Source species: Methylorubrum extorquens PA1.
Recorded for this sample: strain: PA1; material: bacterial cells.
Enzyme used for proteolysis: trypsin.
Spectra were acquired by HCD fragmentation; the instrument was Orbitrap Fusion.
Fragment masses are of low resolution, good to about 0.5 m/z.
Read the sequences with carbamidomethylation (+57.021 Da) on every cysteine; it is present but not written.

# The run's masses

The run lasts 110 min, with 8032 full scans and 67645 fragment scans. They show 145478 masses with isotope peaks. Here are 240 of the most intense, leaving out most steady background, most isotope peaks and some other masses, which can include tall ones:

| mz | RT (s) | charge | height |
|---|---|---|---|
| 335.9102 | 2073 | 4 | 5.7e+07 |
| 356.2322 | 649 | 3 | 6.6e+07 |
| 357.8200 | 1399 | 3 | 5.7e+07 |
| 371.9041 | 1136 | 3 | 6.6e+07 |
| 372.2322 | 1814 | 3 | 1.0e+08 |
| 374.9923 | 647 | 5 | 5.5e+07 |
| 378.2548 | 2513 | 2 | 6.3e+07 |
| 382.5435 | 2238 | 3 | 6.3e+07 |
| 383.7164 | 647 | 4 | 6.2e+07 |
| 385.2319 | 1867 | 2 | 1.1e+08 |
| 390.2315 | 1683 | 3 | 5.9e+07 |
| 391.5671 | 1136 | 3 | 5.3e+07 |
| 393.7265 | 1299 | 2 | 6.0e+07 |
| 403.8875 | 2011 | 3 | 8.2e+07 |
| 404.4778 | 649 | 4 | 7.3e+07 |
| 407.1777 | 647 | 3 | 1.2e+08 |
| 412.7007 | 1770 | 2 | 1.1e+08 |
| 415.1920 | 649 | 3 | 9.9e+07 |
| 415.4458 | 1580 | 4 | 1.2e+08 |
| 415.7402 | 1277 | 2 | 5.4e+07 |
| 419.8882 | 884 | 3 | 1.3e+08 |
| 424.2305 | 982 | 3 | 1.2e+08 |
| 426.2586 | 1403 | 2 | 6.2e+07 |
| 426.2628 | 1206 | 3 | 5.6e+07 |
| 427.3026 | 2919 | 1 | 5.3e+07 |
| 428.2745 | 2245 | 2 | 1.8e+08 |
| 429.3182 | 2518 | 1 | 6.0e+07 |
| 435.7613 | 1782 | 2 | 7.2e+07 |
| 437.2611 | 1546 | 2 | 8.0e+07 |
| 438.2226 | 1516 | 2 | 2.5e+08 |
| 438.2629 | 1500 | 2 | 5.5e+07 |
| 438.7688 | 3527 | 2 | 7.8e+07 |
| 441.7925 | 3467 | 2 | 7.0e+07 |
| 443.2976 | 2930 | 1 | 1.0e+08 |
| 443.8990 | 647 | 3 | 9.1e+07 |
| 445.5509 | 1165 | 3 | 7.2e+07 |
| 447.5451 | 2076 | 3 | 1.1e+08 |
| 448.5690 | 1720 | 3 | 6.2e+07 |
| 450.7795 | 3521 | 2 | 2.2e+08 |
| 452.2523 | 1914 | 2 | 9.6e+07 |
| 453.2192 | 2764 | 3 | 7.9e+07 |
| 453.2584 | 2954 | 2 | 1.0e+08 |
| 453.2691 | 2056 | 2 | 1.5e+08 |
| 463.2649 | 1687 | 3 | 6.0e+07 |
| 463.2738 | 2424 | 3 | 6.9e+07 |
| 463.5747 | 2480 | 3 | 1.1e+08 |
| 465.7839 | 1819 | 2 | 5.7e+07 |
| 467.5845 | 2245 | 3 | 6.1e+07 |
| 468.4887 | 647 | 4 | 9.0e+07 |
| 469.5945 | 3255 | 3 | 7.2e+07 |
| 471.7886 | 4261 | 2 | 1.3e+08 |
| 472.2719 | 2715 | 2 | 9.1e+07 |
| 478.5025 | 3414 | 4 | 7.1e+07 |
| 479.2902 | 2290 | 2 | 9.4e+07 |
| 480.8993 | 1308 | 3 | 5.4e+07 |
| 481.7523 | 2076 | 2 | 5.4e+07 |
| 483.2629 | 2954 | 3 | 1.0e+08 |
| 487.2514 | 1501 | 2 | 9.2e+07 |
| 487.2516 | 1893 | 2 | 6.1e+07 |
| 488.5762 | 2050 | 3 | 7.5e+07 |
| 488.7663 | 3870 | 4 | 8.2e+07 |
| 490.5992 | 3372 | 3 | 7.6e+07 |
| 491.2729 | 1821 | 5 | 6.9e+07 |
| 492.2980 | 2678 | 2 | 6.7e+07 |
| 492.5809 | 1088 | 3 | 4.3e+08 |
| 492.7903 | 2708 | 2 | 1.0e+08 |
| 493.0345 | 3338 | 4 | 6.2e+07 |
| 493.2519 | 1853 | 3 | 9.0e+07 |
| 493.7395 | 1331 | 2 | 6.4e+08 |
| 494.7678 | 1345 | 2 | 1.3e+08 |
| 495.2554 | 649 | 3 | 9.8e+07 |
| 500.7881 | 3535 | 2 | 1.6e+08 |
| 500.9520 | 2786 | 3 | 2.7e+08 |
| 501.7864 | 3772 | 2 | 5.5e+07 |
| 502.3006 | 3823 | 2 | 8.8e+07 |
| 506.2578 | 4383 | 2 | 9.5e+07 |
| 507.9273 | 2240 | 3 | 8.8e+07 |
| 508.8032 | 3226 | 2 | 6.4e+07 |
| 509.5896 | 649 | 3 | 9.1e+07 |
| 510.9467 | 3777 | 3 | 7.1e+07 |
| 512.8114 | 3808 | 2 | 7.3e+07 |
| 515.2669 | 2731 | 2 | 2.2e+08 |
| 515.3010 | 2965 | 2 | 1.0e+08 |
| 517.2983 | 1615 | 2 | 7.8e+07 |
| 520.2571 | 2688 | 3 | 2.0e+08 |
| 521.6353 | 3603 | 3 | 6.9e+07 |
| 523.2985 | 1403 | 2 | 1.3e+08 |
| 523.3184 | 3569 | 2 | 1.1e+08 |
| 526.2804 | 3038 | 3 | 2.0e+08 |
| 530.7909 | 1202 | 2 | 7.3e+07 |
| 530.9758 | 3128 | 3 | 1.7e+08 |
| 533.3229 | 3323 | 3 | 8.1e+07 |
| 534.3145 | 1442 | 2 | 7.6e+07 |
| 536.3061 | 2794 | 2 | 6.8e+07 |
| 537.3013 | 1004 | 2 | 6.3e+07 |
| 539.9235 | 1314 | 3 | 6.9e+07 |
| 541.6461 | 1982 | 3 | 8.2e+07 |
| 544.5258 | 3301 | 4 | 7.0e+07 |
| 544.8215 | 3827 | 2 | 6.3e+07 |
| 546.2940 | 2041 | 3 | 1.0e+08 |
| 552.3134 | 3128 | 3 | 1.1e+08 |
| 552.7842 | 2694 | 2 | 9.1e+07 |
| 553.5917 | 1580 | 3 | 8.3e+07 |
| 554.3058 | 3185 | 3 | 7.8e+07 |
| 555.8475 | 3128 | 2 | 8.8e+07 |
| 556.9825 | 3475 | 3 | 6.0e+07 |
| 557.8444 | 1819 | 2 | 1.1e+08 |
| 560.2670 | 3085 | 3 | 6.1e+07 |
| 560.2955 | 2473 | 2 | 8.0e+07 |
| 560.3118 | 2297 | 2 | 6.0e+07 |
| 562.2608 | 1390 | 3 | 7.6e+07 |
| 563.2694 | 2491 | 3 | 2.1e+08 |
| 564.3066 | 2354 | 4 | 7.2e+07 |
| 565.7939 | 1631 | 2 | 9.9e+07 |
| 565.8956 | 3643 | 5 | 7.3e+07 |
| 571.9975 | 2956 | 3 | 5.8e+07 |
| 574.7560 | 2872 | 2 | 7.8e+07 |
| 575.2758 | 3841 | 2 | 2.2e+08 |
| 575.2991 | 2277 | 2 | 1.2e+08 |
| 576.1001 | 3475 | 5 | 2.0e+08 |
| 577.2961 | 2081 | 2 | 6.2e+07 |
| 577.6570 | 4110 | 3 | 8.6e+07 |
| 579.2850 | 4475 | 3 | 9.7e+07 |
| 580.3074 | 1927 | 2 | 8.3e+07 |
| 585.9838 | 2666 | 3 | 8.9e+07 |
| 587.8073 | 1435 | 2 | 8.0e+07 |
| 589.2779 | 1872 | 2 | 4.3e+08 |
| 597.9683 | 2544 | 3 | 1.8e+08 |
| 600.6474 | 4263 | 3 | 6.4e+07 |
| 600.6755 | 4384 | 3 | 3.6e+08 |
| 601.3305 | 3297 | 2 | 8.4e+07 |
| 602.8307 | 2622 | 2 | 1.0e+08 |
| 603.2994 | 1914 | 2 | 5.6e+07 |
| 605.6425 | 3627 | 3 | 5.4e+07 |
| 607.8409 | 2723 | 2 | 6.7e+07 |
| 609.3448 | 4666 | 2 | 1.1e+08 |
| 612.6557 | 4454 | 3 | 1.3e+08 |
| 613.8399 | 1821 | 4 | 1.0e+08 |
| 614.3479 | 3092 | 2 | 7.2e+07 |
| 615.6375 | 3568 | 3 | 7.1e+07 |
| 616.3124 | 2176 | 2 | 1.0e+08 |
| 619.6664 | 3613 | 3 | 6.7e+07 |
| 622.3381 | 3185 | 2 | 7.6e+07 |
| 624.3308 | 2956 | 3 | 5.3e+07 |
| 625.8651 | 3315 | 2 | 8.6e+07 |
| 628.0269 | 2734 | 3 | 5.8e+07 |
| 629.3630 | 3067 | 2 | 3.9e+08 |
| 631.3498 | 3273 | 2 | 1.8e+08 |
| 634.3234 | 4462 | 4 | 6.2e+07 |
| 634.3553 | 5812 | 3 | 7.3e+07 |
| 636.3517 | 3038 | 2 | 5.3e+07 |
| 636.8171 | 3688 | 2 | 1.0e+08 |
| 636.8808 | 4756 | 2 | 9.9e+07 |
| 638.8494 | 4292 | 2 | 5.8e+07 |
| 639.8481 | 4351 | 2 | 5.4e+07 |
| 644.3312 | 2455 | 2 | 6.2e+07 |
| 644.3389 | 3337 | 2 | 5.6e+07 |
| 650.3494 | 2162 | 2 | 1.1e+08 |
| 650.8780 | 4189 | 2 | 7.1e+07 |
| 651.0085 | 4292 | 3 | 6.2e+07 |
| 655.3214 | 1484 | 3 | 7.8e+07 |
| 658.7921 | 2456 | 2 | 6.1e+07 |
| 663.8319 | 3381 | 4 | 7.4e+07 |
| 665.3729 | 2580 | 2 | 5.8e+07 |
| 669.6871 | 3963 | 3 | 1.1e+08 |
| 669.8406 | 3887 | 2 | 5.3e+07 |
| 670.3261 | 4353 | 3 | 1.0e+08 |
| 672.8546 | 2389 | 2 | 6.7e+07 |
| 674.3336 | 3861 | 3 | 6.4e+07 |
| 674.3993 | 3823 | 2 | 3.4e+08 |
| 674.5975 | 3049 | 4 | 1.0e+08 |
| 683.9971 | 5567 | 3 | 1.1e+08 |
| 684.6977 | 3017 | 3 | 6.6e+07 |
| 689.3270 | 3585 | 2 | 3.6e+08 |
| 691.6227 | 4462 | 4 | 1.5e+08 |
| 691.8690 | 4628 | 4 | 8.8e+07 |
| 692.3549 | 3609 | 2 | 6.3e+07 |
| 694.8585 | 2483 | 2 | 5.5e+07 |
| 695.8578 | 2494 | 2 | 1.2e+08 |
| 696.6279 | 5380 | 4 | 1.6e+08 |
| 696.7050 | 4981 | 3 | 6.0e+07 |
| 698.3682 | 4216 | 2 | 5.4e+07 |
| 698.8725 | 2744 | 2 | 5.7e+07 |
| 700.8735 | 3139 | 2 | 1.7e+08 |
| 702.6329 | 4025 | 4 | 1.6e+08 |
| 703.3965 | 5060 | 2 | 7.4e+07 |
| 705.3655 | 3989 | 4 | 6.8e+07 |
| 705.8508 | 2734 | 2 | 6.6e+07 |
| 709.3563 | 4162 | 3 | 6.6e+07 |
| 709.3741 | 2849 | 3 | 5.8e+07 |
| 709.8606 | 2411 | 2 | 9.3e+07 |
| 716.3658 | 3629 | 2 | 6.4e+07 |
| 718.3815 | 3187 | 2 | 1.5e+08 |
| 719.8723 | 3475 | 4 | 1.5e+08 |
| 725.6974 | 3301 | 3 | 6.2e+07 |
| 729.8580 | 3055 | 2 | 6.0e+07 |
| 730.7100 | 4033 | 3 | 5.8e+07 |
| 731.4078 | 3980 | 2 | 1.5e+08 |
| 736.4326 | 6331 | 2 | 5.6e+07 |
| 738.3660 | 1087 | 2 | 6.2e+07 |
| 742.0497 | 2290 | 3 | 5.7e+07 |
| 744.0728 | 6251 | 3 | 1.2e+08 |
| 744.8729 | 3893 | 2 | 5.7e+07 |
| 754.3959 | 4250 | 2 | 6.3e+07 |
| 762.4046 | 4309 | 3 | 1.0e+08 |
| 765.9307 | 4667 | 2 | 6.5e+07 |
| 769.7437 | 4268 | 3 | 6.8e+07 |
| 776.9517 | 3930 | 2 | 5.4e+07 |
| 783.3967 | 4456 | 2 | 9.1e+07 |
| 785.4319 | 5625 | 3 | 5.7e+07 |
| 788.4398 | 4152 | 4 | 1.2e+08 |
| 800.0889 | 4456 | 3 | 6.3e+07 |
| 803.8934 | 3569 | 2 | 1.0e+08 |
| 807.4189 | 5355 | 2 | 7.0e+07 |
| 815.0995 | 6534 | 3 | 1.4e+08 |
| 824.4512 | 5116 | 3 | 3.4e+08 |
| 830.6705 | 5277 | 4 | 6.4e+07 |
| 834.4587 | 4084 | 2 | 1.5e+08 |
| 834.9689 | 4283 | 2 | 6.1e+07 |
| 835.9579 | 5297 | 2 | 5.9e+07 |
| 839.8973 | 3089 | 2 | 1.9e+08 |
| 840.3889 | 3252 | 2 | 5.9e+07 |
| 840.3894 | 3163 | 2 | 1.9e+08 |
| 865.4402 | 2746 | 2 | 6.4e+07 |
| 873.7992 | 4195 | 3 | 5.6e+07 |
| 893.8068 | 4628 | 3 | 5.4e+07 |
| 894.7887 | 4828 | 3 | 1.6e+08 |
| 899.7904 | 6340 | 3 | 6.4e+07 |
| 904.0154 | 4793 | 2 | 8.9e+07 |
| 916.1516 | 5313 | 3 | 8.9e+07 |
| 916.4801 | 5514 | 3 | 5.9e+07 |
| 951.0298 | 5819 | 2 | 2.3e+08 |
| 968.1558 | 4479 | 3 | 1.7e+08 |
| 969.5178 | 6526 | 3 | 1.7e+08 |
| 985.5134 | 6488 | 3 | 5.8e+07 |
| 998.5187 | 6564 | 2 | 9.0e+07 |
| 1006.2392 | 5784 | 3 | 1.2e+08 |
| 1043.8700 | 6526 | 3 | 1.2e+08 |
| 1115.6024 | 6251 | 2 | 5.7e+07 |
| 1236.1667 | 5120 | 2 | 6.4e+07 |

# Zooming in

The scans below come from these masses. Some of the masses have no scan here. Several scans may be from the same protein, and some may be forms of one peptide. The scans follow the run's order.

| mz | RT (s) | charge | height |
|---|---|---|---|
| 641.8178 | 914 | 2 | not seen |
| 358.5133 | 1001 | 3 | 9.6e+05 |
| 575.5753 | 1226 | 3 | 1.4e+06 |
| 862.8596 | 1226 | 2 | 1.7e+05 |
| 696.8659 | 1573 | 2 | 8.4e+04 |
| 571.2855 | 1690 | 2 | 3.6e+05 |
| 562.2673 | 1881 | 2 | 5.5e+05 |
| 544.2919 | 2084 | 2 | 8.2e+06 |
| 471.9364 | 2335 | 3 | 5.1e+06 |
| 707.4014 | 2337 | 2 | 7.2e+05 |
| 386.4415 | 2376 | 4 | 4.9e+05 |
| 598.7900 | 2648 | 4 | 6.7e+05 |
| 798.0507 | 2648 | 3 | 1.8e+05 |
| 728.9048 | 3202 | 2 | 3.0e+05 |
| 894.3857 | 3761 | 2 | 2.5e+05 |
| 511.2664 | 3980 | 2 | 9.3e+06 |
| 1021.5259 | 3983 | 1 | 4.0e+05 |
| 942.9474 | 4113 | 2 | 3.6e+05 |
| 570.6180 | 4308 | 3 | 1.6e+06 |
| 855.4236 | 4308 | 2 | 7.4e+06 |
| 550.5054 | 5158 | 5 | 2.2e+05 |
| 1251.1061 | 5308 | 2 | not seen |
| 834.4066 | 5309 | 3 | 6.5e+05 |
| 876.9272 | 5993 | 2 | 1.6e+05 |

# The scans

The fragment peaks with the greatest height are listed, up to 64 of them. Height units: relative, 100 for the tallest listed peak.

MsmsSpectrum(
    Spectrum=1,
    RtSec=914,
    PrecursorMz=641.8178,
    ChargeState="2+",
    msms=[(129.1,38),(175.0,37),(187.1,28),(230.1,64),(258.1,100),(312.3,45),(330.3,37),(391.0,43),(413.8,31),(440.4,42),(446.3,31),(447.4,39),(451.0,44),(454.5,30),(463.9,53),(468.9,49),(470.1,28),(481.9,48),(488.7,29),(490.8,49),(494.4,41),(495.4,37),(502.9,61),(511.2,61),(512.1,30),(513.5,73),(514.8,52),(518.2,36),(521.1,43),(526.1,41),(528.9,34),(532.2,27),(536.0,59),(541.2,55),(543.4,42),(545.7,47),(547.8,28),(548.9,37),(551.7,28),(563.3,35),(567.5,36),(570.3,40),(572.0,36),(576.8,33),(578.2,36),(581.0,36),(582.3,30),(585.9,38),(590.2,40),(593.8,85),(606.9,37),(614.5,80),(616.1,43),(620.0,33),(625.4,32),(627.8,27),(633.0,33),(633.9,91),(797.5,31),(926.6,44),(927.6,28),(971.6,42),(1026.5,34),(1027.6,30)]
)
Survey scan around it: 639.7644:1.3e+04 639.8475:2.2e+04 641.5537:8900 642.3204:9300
Top hit: AWVEQQTHQR
Match confidence: 0.99
Protein: NrtR DNA-binding winged helix domain-containing protein (TK0001_0845, A0A2N9AJB2, Methylorubrum extorquens)
Labelled peaks: 175.0 is y1; 258.1 is b2; 440.4 is y3; 463.9 is y7^2; 513.5 is y8^2; 541.2 is y4; 614.5 is b5; 633.0 is precursor-18^2; 797.5 is y6; 926.6 is y7; 927.6 is y7 iso1

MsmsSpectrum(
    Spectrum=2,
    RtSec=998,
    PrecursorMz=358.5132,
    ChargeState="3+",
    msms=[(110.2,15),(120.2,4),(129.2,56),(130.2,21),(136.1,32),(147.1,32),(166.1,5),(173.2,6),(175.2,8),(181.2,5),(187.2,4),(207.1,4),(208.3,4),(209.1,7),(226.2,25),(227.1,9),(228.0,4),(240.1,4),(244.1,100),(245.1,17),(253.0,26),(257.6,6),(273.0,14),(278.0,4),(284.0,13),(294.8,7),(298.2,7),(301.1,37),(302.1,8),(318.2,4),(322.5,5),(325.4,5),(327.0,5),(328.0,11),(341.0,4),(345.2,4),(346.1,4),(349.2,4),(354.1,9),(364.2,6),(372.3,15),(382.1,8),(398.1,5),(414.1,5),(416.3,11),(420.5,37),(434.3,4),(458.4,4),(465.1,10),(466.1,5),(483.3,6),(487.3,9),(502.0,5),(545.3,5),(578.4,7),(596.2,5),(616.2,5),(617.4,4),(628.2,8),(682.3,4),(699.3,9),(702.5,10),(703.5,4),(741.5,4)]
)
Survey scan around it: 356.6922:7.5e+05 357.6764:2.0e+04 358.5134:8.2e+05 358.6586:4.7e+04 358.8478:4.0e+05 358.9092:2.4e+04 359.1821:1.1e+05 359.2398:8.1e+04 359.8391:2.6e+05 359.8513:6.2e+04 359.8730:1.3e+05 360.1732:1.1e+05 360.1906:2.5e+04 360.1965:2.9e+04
Top hit: AYHDETLPK
Match confidence: 0.99
Protein: Phosphomethylpyrimidine synthase (thiC, B7KV83, Methylorubrum extorquens)
Labelled peaks: 110.2 is imm. H; 129.2 is y1-18; 136.1 is imm. Y; 147.1 is y1; 226.2 is y2-18; 244.1 is y2 or b4^2; 354.1 is b3-18; 372.3 is b3; 420.5 is y7^2; 458.4 is y4; 487.3 is b4; 616.2 is b5; 699.3 is b6-18; 702.5 is y6; 703.5 is y6 iso1

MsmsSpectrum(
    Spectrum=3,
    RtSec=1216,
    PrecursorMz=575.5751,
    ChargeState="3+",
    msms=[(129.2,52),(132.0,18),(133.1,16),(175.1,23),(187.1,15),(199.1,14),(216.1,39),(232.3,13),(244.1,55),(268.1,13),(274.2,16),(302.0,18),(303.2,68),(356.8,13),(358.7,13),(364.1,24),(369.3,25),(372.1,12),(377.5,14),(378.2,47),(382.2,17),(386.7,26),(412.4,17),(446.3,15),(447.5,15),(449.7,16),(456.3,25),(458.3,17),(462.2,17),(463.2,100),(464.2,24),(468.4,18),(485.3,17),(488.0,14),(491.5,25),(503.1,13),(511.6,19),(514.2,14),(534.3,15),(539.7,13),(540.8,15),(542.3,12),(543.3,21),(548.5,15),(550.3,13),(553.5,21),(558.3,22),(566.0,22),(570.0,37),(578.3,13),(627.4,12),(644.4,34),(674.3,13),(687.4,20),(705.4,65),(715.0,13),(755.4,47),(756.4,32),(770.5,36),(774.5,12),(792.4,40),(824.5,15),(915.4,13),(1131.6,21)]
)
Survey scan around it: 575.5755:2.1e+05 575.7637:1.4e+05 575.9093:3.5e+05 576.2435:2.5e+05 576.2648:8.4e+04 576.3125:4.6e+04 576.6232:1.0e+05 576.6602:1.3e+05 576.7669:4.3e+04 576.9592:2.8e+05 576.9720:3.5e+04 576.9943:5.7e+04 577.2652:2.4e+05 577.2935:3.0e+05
Top hit: EGTYHGQCSELCGAR
Match confidence: 0.99
Protein: Cytochrome c oxidase subunit 2 (Mchl_3587, B7KVJ9, Methylorubrum extorquens)
Labelled peaks: 175.1 is y1; 187.1 is b2; 232.3 is y4^2; 303.2 is y3; 378.2 is b7-18^2; 458.3 is b8-18^2; 463.2 is y4; 464.2 is y4 iso1; 540.8 is y9^2; 705.4 is y6; 792.4 is y7; 915.4 is b8-18

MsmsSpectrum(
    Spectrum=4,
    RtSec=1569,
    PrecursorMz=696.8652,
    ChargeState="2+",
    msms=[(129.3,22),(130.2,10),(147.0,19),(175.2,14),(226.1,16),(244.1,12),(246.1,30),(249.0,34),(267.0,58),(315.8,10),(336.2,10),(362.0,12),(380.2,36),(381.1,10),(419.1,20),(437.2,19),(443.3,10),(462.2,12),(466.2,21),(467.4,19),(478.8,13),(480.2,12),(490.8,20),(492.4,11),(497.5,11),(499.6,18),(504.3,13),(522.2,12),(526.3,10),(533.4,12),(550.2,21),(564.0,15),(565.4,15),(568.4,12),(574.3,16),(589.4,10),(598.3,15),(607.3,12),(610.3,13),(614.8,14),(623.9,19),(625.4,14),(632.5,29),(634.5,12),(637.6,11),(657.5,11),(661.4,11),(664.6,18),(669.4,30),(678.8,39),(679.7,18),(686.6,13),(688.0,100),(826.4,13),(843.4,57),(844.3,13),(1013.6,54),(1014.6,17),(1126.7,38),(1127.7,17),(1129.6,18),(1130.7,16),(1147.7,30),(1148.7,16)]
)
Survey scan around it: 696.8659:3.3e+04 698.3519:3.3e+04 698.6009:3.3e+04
Top hit: EHLGLPNRDDVK
Match confidence: 0.99
Protein: Phosphomethylpyrimidine synthase (thiC, B7KV83, Methylorubrum extorquens)
Labelled peaks: 147.0 is y1; 246.1 is y2; 249.0 is b2-18; 267.0 is b2; 362.0 is b3-18; 380.2 is b3; 381.1 is b3 iso1; 419.1 is b4-18; 437.2 is b4; 478.8 is y8^2; 522.2 is a5; 550.2 is b5; 564.0 is y10^2; 632.5 is y5 or y11^2; 688.0 is precursor-18^2; 843.4 is y7; 844.3 is y7 iso1; 1013.6 is y9; 1014.6 is y9 iso1; 1126.7 is y10; 1127.7 is y10 iso1; 1129.6 is b10-18; 1130.7 is b10-18 iso1; 1147.7 is b10; 1148.7 is b10 iso1

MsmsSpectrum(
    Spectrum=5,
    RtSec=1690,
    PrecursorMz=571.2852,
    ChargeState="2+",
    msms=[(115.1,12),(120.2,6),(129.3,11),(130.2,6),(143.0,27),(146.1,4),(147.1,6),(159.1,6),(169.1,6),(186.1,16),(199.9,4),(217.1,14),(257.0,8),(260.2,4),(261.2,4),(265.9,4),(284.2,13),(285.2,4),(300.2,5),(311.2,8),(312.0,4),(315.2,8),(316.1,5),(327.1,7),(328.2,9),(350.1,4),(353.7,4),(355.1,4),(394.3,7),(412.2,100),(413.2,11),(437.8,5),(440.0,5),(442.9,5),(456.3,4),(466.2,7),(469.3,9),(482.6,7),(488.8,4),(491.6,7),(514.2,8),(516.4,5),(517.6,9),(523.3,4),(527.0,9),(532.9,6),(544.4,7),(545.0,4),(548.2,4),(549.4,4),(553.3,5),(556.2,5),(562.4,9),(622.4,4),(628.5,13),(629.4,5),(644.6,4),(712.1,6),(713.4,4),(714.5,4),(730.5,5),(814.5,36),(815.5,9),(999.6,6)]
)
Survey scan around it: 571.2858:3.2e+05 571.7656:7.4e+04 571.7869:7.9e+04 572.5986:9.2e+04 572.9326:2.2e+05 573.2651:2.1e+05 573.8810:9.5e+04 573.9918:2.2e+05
Top hit: AAGQWTDPPAK
Match confidence: 0.99
Protein: Uncharacterized protein (KEC54_16815, A0AAX3WBB8, Methylorubrum extorquens)
Labelled peaks: 115.1 is a2; 143.0 is b2; 147.1 is y1; 159.1 is imm. W; 300.2 is a4; 311.2 is b4-17; 315.2 is y3; 328.2 is b4; 394.3 is y4-18; 412.2 is y4; 413.2 is y4 iso1; 514.2 is b5; 562.4 is precursor-18^2; 628.5 is y6; 629.4 is y6 iso1; 814.5 is y7; 815.5 is y7 iso1; 999.6 is y9

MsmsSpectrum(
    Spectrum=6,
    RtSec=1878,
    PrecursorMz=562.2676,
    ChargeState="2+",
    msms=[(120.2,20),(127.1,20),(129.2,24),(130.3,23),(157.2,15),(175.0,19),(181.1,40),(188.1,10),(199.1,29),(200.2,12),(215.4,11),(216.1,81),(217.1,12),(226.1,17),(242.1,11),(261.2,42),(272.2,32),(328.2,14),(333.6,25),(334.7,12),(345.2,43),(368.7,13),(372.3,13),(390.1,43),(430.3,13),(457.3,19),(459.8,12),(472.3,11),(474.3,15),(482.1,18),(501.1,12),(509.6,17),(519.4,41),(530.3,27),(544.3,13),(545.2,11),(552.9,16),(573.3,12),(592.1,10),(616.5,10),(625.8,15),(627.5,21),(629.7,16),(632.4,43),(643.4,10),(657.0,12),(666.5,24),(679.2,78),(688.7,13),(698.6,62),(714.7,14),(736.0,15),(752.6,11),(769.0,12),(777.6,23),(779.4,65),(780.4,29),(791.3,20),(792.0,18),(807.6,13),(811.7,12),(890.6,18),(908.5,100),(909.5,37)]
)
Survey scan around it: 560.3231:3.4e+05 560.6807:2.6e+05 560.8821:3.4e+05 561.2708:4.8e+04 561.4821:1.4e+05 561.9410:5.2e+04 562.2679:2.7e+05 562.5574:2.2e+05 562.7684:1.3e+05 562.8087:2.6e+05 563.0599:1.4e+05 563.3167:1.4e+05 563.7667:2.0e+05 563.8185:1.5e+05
Top hit: SQEFLEEGGK
Match confidence: 0.99
Protein: Phosphomethylpyrimidine synthase (thiC, B7KV83, Methylorubrum extorquens)
Labelled peaks: 120.2 is imm. F; 188.1 is a2; 199.1 is b2-17; 216.1 is b2; 261.2 is y3; 328.2 is b3-17; 345.2 is b3; 372.3 is y4-18; 390.1 is y4 or y7^2; 474.3 is b4-18; 519.4 is y5; 632.4 is y6; 779.4 is y7; 780.4 is y7 iso1; 908.5 is y8; 909.5 is y8 iso1

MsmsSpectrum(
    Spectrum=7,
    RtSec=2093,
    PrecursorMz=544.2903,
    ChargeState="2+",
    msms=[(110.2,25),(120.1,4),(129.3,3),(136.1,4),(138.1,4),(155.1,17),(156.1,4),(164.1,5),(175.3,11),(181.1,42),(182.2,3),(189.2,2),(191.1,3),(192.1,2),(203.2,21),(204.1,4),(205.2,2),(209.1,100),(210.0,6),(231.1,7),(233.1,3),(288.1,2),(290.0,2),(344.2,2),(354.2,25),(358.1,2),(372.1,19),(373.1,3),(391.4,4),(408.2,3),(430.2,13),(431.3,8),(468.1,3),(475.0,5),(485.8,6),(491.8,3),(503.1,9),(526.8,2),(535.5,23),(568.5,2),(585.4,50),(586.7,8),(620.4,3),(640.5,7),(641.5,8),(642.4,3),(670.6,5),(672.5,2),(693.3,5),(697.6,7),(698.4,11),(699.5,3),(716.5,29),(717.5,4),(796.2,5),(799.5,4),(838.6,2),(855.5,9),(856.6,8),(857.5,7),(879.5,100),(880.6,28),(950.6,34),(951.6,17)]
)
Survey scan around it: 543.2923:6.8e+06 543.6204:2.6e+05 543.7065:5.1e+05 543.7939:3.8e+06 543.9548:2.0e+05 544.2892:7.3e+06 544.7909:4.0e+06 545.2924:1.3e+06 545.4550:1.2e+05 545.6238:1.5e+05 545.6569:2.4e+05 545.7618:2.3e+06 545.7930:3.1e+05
Top hit: HAYMPITVR
Match confidence: 0.99
Protein: Cytochrome c oxidase subunit 2 (Mchl_3587, B7KVJ9, Methylorubrum extorquens)
Labelled peaks: 136.1 is imm. Y; 175.3 is y1; 181.1 is a2; 191.1 is b2-18; 209.1 is b2; 344.2 is a3; 354.2 is b3-18; 372.1 is b3; 373.1 is b3 iso1; 503.1 is b4; 535.5 is precursor-18^2; 585.4 is y5; 698.4 is y6-18; 716.5 is y6; 717.5 is y6 iso1; 879.5 is y7; 880.6 is y7 iso1; 950.6 is y8; 951.6 is y8 iso1

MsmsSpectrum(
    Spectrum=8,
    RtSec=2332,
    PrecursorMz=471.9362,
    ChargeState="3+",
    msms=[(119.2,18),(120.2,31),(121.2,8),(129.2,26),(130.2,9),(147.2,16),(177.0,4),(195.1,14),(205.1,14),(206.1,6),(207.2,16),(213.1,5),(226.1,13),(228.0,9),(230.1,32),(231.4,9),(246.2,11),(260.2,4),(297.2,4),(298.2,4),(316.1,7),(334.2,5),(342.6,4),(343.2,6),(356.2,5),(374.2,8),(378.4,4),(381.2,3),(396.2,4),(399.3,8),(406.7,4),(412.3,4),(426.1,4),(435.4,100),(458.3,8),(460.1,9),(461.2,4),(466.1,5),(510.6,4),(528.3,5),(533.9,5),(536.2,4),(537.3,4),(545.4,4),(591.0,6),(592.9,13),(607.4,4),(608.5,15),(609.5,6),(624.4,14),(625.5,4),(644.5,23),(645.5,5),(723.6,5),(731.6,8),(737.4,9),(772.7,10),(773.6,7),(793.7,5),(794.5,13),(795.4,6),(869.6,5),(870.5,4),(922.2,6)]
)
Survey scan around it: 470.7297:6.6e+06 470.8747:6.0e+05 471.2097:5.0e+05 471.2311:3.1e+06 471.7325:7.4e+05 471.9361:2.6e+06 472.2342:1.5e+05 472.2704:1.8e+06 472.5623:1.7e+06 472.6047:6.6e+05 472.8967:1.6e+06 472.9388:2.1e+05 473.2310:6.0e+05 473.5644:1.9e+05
Top hit: TQLSDPKADLVVK
Match confidence: 0.99
Protein: Cytochrome c oxidase subunit 2 (Mchl_3587, B7KVJ9, Methylorubrum extorquens)
Labelled peaks: 129.2 is y1-18; 147.2 is y1; 213.1 is b2-17; 230.1 is b2; 246.2 is y2; 343.2 is b3; 435.4 is y8^2; 458.3 is y4; 536.2 is y10^2; 545.4 is b5; 592.9 is y11^2; 644.5 is y6; 645.5 is y6 iso1; 869.6 is y8

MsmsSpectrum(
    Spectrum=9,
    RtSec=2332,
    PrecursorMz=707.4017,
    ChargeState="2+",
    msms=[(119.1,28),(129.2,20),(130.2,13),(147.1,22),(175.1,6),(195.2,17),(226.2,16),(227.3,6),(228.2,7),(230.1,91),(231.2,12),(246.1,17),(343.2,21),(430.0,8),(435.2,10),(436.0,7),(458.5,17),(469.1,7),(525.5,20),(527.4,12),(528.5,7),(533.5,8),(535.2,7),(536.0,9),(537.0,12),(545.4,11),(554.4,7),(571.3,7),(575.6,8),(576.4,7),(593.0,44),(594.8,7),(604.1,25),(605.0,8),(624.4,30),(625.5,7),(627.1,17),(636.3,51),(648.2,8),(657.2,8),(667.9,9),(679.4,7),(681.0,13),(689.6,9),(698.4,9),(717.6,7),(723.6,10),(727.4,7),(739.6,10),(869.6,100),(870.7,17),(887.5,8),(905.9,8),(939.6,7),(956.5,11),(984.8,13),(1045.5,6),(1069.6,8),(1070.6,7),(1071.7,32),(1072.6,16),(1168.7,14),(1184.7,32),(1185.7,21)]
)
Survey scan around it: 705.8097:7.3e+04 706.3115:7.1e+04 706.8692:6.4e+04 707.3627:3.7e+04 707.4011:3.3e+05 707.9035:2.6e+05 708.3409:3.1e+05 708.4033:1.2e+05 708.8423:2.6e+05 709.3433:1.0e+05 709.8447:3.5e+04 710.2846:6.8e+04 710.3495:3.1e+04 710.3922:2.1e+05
The same neutral mass as scan 8, in a different charge state and at about the same time. Shared peaks include scan 8's b3, b5, y1, y2, y4, y8, y8^2 and y11^2.
Top hit: TQLSDPKADLVVK
Match confidence: 0.99
Protein: Cytochrome c oxidase subunit 2 (Mchl_3587, B7KVJ9, Methylorubrum extorquens)
Labelled peaks: 129.2 is y1-18; 147.1 is y1; 228.2 is y2-18; 230.1 is b2; 246.1 is y2; 343.2 is b3; 435.2 is y8^2; 458.5 is y4; 527.4 is b5-18; 545.4 is b5; 593.0 is y11^2; 624.4 is b6-18; 625.5 is b6-18 iso1; 657.2 is y12^2; 698.4 is precursor-18^2; 869.6 is y8; 870.7 is y8 iso1; 939.6 is b9-17; 956.5 is b9; 984.8 is y9; 1069.6 is b10; 1070.6 is b10 iso1; 1071.7 is y10; 1072.6 is y10 iso1; 1168.7 is b11; 1184.7 is y11; 1185.7 is y11 iso1

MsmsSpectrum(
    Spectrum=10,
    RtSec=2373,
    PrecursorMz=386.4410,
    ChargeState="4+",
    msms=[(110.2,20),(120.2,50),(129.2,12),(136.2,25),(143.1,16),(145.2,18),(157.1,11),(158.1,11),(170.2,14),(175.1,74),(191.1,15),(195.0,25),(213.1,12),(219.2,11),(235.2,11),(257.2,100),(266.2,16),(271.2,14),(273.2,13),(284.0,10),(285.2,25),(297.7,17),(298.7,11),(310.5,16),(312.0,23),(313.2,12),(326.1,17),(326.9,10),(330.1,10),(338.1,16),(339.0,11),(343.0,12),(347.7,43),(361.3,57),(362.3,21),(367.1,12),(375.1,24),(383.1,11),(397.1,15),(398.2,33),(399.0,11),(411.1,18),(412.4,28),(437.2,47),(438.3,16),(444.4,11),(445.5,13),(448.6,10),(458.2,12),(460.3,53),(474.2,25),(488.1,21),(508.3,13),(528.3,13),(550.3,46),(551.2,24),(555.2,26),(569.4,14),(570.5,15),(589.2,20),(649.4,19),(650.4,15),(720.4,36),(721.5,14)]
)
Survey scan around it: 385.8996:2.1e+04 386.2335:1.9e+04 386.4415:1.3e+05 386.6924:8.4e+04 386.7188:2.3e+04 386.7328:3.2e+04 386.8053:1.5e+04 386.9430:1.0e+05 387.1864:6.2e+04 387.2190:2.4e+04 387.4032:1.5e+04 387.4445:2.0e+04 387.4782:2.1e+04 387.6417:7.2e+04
Top hit: TAGHFDGHAVLFDR
Match confidence: 0.99
Protein: Metallo-beta-lactamase domain-containing protein (KEC54_25875, A0AAX3WGE7, Methylorubrum extorquens)
Labelled peaks: 120.2 is imm. F; 157.1 is y1-18; 175.1 is y1; 367.1 is b4; 412.4 is b8^2; 437.2 is y3; 438.3 is y3 iso1; 550.3 is y4; 649.4 is y5; 720.4 is y6

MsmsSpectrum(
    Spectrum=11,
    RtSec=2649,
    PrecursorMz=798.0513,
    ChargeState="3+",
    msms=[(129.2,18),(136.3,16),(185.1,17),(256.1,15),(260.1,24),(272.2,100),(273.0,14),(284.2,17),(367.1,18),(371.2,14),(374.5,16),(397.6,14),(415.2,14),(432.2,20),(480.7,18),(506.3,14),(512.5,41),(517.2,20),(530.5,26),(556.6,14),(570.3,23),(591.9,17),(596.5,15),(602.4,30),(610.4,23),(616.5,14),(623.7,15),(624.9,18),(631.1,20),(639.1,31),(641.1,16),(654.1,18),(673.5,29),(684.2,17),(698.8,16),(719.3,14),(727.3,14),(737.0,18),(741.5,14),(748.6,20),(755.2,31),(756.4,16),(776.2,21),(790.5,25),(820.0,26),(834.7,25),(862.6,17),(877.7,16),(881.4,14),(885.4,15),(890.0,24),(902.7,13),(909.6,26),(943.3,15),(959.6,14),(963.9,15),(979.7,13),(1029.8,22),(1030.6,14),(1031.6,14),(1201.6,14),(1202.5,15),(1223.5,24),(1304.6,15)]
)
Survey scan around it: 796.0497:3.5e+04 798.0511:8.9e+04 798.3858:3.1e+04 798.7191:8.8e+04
Top hit: IAWDKGCQTMIEGPGHVPMHK
Match confidence: 0.99
Protein: Phosphomethylpyrimidine synthase (thiC, B7KV83, Methylorubrum extorquens)
Labelled peaks: 129.2 is y1-18; 185.1 is b2; 284.2 is y2; 371.2 is b3; 415.2 is y3; 512.5 is y4; 596.5 is b10^2 or b5-18; 737.0 is b13-18^2 or y19^3; 748.6 is y6; 885.4 is y8-17; 890.0 is y16^2; 902.7 is y8; 959.6 is y9 or b8; 1201.6 is y11; 1304.6 is b11

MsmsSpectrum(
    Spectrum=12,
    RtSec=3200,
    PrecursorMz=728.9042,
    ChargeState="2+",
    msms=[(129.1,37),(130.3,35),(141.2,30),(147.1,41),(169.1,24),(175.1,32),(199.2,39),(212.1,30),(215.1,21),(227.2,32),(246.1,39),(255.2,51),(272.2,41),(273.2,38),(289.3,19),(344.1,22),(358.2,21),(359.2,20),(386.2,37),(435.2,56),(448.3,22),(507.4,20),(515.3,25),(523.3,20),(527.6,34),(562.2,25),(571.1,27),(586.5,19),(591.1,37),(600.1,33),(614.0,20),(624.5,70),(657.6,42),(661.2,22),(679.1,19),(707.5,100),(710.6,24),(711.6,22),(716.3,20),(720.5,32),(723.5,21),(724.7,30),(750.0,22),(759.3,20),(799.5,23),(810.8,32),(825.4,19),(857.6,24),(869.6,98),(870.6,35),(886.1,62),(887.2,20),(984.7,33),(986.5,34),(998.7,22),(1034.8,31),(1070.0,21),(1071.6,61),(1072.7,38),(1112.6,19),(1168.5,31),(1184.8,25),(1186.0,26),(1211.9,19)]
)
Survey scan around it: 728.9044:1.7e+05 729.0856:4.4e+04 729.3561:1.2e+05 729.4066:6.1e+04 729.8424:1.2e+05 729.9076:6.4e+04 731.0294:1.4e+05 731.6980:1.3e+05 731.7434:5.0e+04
Compared with scan 9, the neutral mass is about 43.00 Da heavier. The peaks in common include that scan's y1, y2, y8, y8^2, y9, y10 and y11. Moved by the same mass: scan 9's b3 to 386.2, b10 to 1112.6.
Top hit: (carb)-TQLSDPKADLVVK
Match confidence: 0.85
Other possibilities: anything else (0.15)
Protein: Cytochrome c oxidase subunit 2 (Mchl_3587, B7KVJ9, Methylorubrum extorquens)
Labelled peaks: 129.1 is y1-18; 147.1 is y1; 246.1 is y2; 255.2 is b2-18; 358.2 is a3; 386.2 is b3; 435.2 is y8^2; 571.1 is b5-17; 869.6 is y8; 870.6 is y8 iso1; 984.7 is y9; 1071.6 is y10; 1072.7 is y10 iso1; 1112.6 is b10; 1184.8 is y11

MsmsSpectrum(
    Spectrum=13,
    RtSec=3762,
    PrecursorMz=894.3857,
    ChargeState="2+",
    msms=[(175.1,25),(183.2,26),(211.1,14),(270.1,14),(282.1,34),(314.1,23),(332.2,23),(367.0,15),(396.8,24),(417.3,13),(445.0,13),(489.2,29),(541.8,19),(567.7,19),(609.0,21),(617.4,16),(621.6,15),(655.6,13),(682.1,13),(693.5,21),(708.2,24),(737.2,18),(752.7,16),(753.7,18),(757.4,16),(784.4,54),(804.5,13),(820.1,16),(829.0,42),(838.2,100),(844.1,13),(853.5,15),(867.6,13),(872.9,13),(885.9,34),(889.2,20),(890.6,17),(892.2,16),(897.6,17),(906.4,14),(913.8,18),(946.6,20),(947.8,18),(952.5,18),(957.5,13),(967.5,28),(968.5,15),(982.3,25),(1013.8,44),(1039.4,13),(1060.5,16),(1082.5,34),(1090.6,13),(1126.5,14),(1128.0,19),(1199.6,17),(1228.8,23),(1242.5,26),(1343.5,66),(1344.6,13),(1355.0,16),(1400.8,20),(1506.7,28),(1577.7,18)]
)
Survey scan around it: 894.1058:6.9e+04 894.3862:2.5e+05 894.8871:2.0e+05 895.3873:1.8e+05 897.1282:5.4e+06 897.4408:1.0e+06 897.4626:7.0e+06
Top hit: LPAYTCDNCGFWQR
Match confidence: 0.99
Protein: Metallo-beta-lactamase domain-containing protein (KEC54_25875, A0AAX3WGE7, Methylorubrum extorquens)
Labelled peaks: 175.1 is y1; 183.2 is a2; 211.1 is b2; 282.1 is b3; 417.3 is a4; 489.2 is y3; 541.8 is y8^2; 753.7 is y11^2; 829.0 is y13-18^2; 838.2 is y13^2; 853.5 is y6; 967.5 is y7; 968.5 is y7 iso1; 1082.5 is y8; 1242.5 is y9; 1343.5 is y10; 1344.6 is y10 iso1; 1506.7 is y11; 1577.7 is y12

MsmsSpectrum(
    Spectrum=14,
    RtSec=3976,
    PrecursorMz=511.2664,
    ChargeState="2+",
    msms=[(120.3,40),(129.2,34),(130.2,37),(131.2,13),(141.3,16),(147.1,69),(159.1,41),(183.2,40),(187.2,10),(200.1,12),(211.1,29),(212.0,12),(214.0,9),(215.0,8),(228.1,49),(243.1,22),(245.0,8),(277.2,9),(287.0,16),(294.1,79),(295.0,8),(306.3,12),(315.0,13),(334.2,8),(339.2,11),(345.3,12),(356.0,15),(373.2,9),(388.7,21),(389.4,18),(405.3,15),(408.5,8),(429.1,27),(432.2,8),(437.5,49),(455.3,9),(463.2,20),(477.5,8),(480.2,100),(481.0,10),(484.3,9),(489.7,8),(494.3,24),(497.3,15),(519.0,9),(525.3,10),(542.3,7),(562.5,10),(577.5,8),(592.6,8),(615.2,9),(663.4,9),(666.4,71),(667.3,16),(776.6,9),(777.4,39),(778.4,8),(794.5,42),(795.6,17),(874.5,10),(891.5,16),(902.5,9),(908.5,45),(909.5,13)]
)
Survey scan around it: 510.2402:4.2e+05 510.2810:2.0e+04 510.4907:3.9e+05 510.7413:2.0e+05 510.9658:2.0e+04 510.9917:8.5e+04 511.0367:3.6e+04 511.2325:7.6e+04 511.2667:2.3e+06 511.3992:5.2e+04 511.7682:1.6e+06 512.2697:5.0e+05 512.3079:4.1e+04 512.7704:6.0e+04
Top hit: LNQWWFK
Match confidence: 0.99
Protein: Cytochrome c oxidase subunit 2 (Mchl_3587, B7KVJ9, Methylorubrum extorquens)
Labelled peaks: 120.3 is imm. F; 129.2 is y1-18; 147.1 is y1; 159.1 is imm. W; 200.1 is a2; 211.1 is b2-17; 228.1 is b2; 277.2 is y2-17; 294.1 is y2; 339.2 is b3-17; 480.2 is y3; 481.0 is y3 iso1; 525.3 is b4-17; 542.3 is b4; 666.4 is y4; 667.3 is y4 iso1; 794.5 is y5; 795.6 is y5 iso1; 908.5 is y6; 909.5 is y6 iso1

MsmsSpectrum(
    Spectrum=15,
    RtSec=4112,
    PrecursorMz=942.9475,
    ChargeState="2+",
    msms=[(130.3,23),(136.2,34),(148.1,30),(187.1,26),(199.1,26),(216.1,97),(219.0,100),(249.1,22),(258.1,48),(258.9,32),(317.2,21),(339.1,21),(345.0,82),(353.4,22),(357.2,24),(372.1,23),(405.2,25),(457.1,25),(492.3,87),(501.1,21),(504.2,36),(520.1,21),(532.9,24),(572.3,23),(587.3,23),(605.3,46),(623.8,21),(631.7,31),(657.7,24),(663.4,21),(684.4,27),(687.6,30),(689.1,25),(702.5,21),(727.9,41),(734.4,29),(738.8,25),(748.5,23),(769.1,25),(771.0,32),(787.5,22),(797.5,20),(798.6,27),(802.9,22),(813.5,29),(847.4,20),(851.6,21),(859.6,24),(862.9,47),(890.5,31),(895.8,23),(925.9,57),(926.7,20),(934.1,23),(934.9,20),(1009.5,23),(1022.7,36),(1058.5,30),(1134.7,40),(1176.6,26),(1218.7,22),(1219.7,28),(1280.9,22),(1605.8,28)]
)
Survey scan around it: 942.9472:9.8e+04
Compared with scan 6, this peptide measures about 761.36 Da heavier. Recurring here: scan 6's b2 and b3. Shifted by that mass: scan 6's y3 to 1022.7 (y10 here).
Top hit: SQEFLEEGGKLYVDAAE
Match confidence: 0.99
Protein: Phosphomethylpyrimidine synthase (thiC, B7KV83, Methylorubrum extorquens)
Labelled peaks: 136.2 is imm. Y; 148.1 is y1; 199.1 is b2-17; 216.1 is b2; 219.0 is y2; 317.2 is a3; 345.0 is b3; 405.2 is y4; 492.3 is b4; 504.2 is y5; 587.3 is b5-18; 605.3 is b5; 734.4 is b6; 771.0 is y14^2; 798.6 is b14^2; 934.1 is precursor-18^2; 1022.7 is y10; 1218.7 is b11

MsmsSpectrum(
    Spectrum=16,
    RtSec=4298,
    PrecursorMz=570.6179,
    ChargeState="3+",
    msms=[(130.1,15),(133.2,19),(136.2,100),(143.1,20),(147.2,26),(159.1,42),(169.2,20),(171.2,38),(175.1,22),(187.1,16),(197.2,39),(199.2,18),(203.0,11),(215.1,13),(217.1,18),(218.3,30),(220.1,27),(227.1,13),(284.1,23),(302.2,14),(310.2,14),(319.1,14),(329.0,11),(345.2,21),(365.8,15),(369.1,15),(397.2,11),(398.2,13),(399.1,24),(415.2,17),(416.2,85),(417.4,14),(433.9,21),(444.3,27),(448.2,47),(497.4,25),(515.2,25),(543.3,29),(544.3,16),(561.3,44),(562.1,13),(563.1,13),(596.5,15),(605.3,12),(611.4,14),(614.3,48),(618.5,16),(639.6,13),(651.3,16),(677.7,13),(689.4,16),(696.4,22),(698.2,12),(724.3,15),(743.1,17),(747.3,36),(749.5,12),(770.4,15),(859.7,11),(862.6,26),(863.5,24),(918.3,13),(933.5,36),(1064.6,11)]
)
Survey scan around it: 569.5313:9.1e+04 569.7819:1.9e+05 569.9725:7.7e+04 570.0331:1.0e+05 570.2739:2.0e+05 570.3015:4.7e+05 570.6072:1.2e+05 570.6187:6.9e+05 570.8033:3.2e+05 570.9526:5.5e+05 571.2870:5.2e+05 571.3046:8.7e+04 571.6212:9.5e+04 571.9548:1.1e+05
Top hit: VVSEQAYADWLTEAK
Match confidence: 0.99
Protein: Cytochrome c oxidase subunit 2 (Mchl_3587, B7KVJ9, Methylorubrum extorquens)
Labelled peaks: 136.2 is imm. Y; 147.2 is y1; 159.1 is imm. W; 171.2 is a2; 199.2 is b2; 218.3 is y2; 397.2 is b4-18; 415.2 is b4; 448.2 is y4; 543.3 is b5; 561.3 is y5; 614.3 is b6; 747.3 is y6; 862.6 is y7; 933.5 is y8

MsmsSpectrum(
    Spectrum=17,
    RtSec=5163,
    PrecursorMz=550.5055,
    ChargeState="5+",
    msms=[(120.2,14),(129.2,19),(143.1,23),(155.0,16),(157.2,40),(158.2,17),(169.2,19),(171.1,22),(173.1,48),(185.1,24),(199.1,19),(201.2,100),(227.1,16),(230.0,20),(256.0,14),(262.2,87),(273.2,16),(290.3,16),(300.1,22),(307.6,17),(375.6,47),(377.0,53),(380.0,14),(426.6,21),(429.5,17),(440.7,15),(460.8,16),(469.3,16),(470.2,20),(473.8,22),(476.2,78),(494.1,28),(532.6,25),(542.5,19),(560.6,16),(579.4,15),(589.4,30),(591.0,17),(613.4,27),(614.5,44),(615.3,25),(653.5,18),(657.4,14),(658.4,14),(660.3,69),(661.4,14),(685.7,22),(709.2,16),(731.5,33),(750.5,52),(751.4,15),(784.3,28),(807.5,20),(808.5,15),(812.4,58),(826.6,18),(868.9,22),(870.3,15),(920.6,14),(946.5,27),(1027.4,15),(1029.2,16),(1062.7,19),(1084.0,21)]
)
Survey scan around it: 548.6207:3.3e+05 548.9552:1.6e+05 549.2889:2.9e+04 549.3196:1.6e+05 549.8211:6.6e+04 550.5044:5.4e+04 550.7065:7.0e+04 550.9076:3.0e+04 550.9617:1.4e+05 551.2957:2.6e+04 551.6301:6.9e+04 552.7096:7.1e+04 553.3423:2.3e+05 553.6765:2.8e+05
Top hit: AEVVALIDAMLGSRPHAAPVPLDHLR
Match confidence: 0.99
Protein: Metallo-beta-lactamase domain-containing protein (KEC54_25875, A0AAX3WGE7, Methylorubrum extorquens)
Labelled peaks: 157.2 is y1-18; 173.1 is a2; 201.2 is b2; 300.1 is b3; 470.2 is b5; 473.8 is y8^2; 613.4 is y11^2; 653.5 is y5; 750.5 is y6; 751.4 is y6 iso1; 784.3 is y22^3; 812.4 is y15^2; 868.9 is y16^2; 946.5 is y8; 1027.4 is y19^2; 1084.0 is y20^2

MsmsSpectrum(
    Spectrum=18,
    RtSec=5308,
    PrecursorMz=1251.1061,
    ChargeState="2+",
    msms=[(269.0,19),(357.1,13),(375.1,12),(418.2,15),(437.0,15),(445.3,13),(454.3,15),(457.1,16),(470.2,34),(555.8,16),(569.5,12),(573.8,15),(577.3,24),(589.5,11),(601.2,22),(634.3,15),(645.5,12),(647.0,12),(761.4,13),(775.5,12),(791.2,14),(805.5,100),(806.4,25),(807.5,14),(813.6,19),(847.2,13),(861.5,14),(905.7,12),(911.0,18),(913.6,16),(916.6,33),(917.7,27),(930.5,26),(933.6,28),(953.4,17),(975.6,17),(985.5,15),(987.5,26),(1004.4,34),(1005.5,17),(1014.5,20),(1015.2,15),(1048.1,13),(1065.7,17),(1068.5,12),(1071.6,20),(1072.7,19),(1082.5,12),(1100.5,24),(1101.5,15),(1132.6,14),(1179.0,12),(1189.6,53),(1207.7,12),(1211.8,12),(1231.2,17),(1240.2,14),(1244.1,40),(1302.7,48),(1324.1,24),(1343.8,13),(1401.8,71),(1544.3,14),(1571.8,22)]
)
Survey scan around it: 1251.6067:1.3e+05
Top hit: ADVLAMEEAGIVIGQAQPMSDAER
Match confidence: 0.99
Protein: Phosphomethylpyrimidine synthase (thiC, B7KV83, Methylorubrum extorquens)
Labelled peaks: 375.1 is y3; 470.2 is b5; 577.3 is y5; 601.2 is b6; 805.5 is y7; 806.4 is y7 iso1; 930.5 is b9; 933.6 is y8; 987.5 is b10; 1004.4 is y9; 1005.5 is y9 iso1; 1082.5 is b11-18; 1100.5 is b11; 1101.5 is b11 iso1; 1132.6 is y10; 1189.6 is y11; 1302.7 is y12; 1401.8 is y13; 1571.8 is y15

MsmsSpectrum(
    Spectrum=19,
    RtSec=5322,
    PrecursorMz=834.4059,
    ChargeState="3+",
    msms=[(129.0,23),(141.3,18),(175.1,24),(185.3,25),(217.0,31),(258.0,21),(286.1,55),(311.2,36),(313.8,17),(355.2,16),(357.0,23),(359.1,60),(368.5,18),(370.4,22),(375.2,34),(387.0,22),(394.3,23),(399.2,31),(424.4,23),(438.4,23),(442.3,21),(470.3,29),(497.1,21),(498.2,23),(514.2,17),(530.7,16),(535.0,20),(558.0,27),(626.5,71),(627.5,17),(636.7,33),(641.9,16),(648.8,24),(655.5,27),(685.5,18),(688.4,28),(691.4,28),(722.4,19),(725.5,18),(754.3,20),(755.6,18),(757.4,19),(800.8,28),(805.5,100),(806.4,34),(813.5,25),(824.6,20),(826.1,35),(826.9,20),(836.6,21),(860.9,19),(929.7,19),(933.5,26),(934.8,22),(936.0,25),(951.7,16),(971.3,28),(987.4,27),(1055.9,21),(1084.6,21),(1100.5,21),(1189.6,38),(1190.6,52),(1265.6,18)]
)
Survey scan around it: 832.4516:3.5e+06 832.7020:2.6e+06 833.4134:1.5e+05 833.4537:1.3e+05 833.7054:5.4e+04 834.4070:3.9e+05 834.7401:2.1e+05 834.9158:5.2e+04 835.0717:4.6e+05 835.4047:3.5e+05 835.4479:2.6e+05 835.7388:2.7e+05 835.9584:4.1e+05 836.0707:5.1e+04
The same neutral mass as scan 18, at another charge and at about the same time. Shared peaks include scan 18's b5, b10, b11, y3, y7, y8 and y11.
Top hit: ADVLAMEEAGIVIGQAQPMSDAER
Match confidence: 0.90
Protein: Phosphomethylpyrimidine synthase (thiC, B7KV83, Methylorubrum extorquens)
Labelled peaks: 175.1 is y1; 286.1 is b3; 375.2 is y3; 399.2 is b4; 442.3 is a5; 470.3 is b5; 685.5 is b14^2; 805.5 is y7; 806.4 is y7 iso1; 933.5 is y8; 987.4 is b10; 1100.5 is b11; 1189.6 is y11

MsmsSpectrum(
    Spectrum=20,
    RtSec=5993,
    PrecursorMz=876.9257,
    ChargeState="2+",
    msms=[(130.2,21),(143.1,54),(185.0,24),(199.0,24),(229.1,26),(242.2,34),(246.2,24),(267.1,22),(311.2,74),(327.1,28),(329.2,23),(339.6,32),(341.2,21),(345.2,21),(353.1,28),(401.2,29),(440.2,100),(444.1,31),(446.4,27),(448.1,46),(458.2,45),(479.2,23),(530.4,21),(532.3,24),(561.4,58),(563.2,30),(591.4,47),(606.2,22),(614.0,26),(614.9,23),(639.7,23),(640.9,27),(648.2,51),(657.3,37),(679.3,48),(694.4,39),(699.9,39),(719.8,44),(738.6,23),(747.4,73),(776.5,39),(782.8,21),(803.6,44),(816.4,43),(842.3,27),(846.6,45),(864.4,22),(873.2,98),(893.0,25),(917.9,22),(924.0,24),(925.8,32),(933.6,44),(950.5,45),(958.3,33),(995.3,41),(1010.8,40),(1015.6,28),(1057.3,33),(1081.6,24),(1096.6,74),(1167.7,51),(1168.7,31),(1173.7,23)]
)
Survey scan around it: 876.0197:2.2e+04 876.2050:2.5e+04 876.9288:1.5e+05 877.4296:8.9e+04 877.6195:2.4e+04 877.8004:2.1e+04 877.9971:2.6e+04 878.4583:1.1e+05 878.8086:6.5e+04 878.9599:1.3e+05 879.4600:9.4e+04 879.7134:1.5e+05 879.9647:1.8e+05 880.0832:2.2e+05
Compared with scan 16, the neutral mass is about 43.00 Da heavier. Recurring here: scan 16's y4, y5, y6 and y8. Moved by the same mass: scan 16's b2 to 242.2, b4 to 458.2, b6 to 657.3.
Top hit: (carb)-VVSEQAYADWLTEAK
Match confidence: 0.90
Protein: Cytochrome c oxidase subunit 2 (Mchl_3587, B7KVJ9, Methylorubrum extorquens)
Labelled peaks: 130.2 is y1-17; 143.1 is b1; 242.2 is b2; 311.2 is b3-18; 329.2 is b3; 440.2 is b4-18; 448.1 is y4; 458.2 is b4; 561.4 is y5; 657.3 is b6; 747.4 is y6; 933.6 is y8; 1096.6 is y9; 1167.7 is y10; 1168.7 is y10 iso1

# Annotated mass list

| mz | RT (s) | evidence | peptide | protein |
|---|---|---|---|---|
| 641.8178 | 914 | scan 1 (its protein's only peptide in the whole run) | AWVEQQTHQR | NrtR DNA-binding winged helix domain-containing protein (A0A2N9AJB2) (rests on one peptide) |
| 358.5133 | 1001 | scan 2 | AYHDETLPK | thiC |
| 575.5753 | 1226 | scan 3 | EGTYHGQCSELCGAR | Cytochrome c oxidase subunit 2 (B7KVJ9) |
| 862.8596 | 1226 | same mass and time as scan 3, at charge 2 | EGTYHGQCSELCGAR | Cytochrome c oxidase subunit 2 (B7KVJ9) |
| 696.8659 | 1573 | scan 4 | EHLGLPNRDDVK | thiC |
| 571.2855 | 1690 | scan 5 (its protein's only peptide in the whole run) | AAGQWTDPPAK | Uncharacterized protein (A0AAX3WBB8) (rests on one peptide) |
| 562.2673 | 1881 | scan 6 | SQEFLEEGGK | thiC |
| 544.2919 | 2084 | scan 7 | HAYMPITVR | Cytochrome c oxidase subunit 2 (B7KVJ9) |
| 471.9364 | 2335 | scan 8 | TQLSDPKADLVVK | Cytochrome c oxidase subunit 2 (B7KVJ9) |
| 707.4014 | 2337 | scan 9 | TQLSDPKADLVVK | Cytochrome c oxidase subunit 2 (B7KVJ9) |
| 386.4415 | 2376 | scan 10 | TAGHFDGHAVLFDR | Metallo-beta-lactamase domain-containing protein (A0AAX3WGE7) |
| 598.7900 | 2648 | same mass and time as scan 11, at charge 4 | IAWDKGCQTMIEGPGHVPMHK | thiC |
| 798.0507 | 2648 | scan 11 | IAWDKGCQTMIEGPGHVPMHK | thiC |
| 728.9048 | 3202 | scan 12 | (carb)-TQLSDPKADLVVK | Cytochrome c oxidase subunit 2 (B7KVJ9) |
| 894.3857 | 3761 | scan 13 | LPAYTCDNCGFWQR | Metallo-beta-lactamase domain-containing protein (A0AAX3WGE7) |
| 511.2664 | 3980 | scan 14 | LNQWWFK | Cytochrome c oxidase subunit 2 (B7KVJ9) |
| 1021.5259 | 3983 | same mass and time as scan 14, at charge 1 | LNQWWFK | Cytochrome c oxidase subunit 2 (B7KVJ9) |
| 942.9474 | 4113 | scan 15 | SQEFLEEGGKLYVDAAE | thiC |
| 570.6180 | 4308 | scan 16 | VVSEQAYADWLTEAK | Cytochrome c oxidase subunit 2 (B7KVJ9) |
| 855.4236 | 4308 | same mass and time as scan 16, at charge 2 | VVSEQAYADWLTEAK | Cytochrome c oxidase subunit 2 (B7KVJ9) |
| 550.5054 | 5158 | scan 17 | AEVVALIDAMLGSRPHAAPVPLDHLR | Metallo-beta-lactamase domain-containing protein (A0AAX3WGE7) |
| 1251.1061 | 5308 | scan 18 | ADVLAMEEAGIVIGQAQPMSDAER | thiC |
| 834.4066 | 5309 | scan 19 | ADVLAMEEAGIVIGQAQPMSDAER | thiC |
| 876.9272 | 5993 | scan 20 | (carb)-VVSEQAYADWLTEAK | Cytochrome c oxidase subunit 2 (B7KVJ9) |

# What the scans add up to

- Scans 2, 4, 6, 11, 15, 18 and 19: 6 peptides of Phosphomethylpyrimidine synthase (thiC, B7KV83, Methylorubrum extorquens). These scans cover residues 406-426, 484-495, 548-556, 583-606 and 614-630 of its 630 residues.
- Scans 3, 7, 8, 9, 12, 14, 16 and 20: 5 peptides of Cytochrome c oxidase subunit 2 (Mchl_3587, B7KVJ9, Methylorubrum extorquens). These scans cover residues 124-136, 215-221 and 225-263 of its 279 residues.
- Scans 10, 13 and 17: 3 peptides of Metallo-beta-lactamase domain-containing protein (KEC54_25875, A0AAX3WGE7, Methylorubrum extorquens). These scans cover residues 13-26, 178-191 and 262-287 of its 290 residues.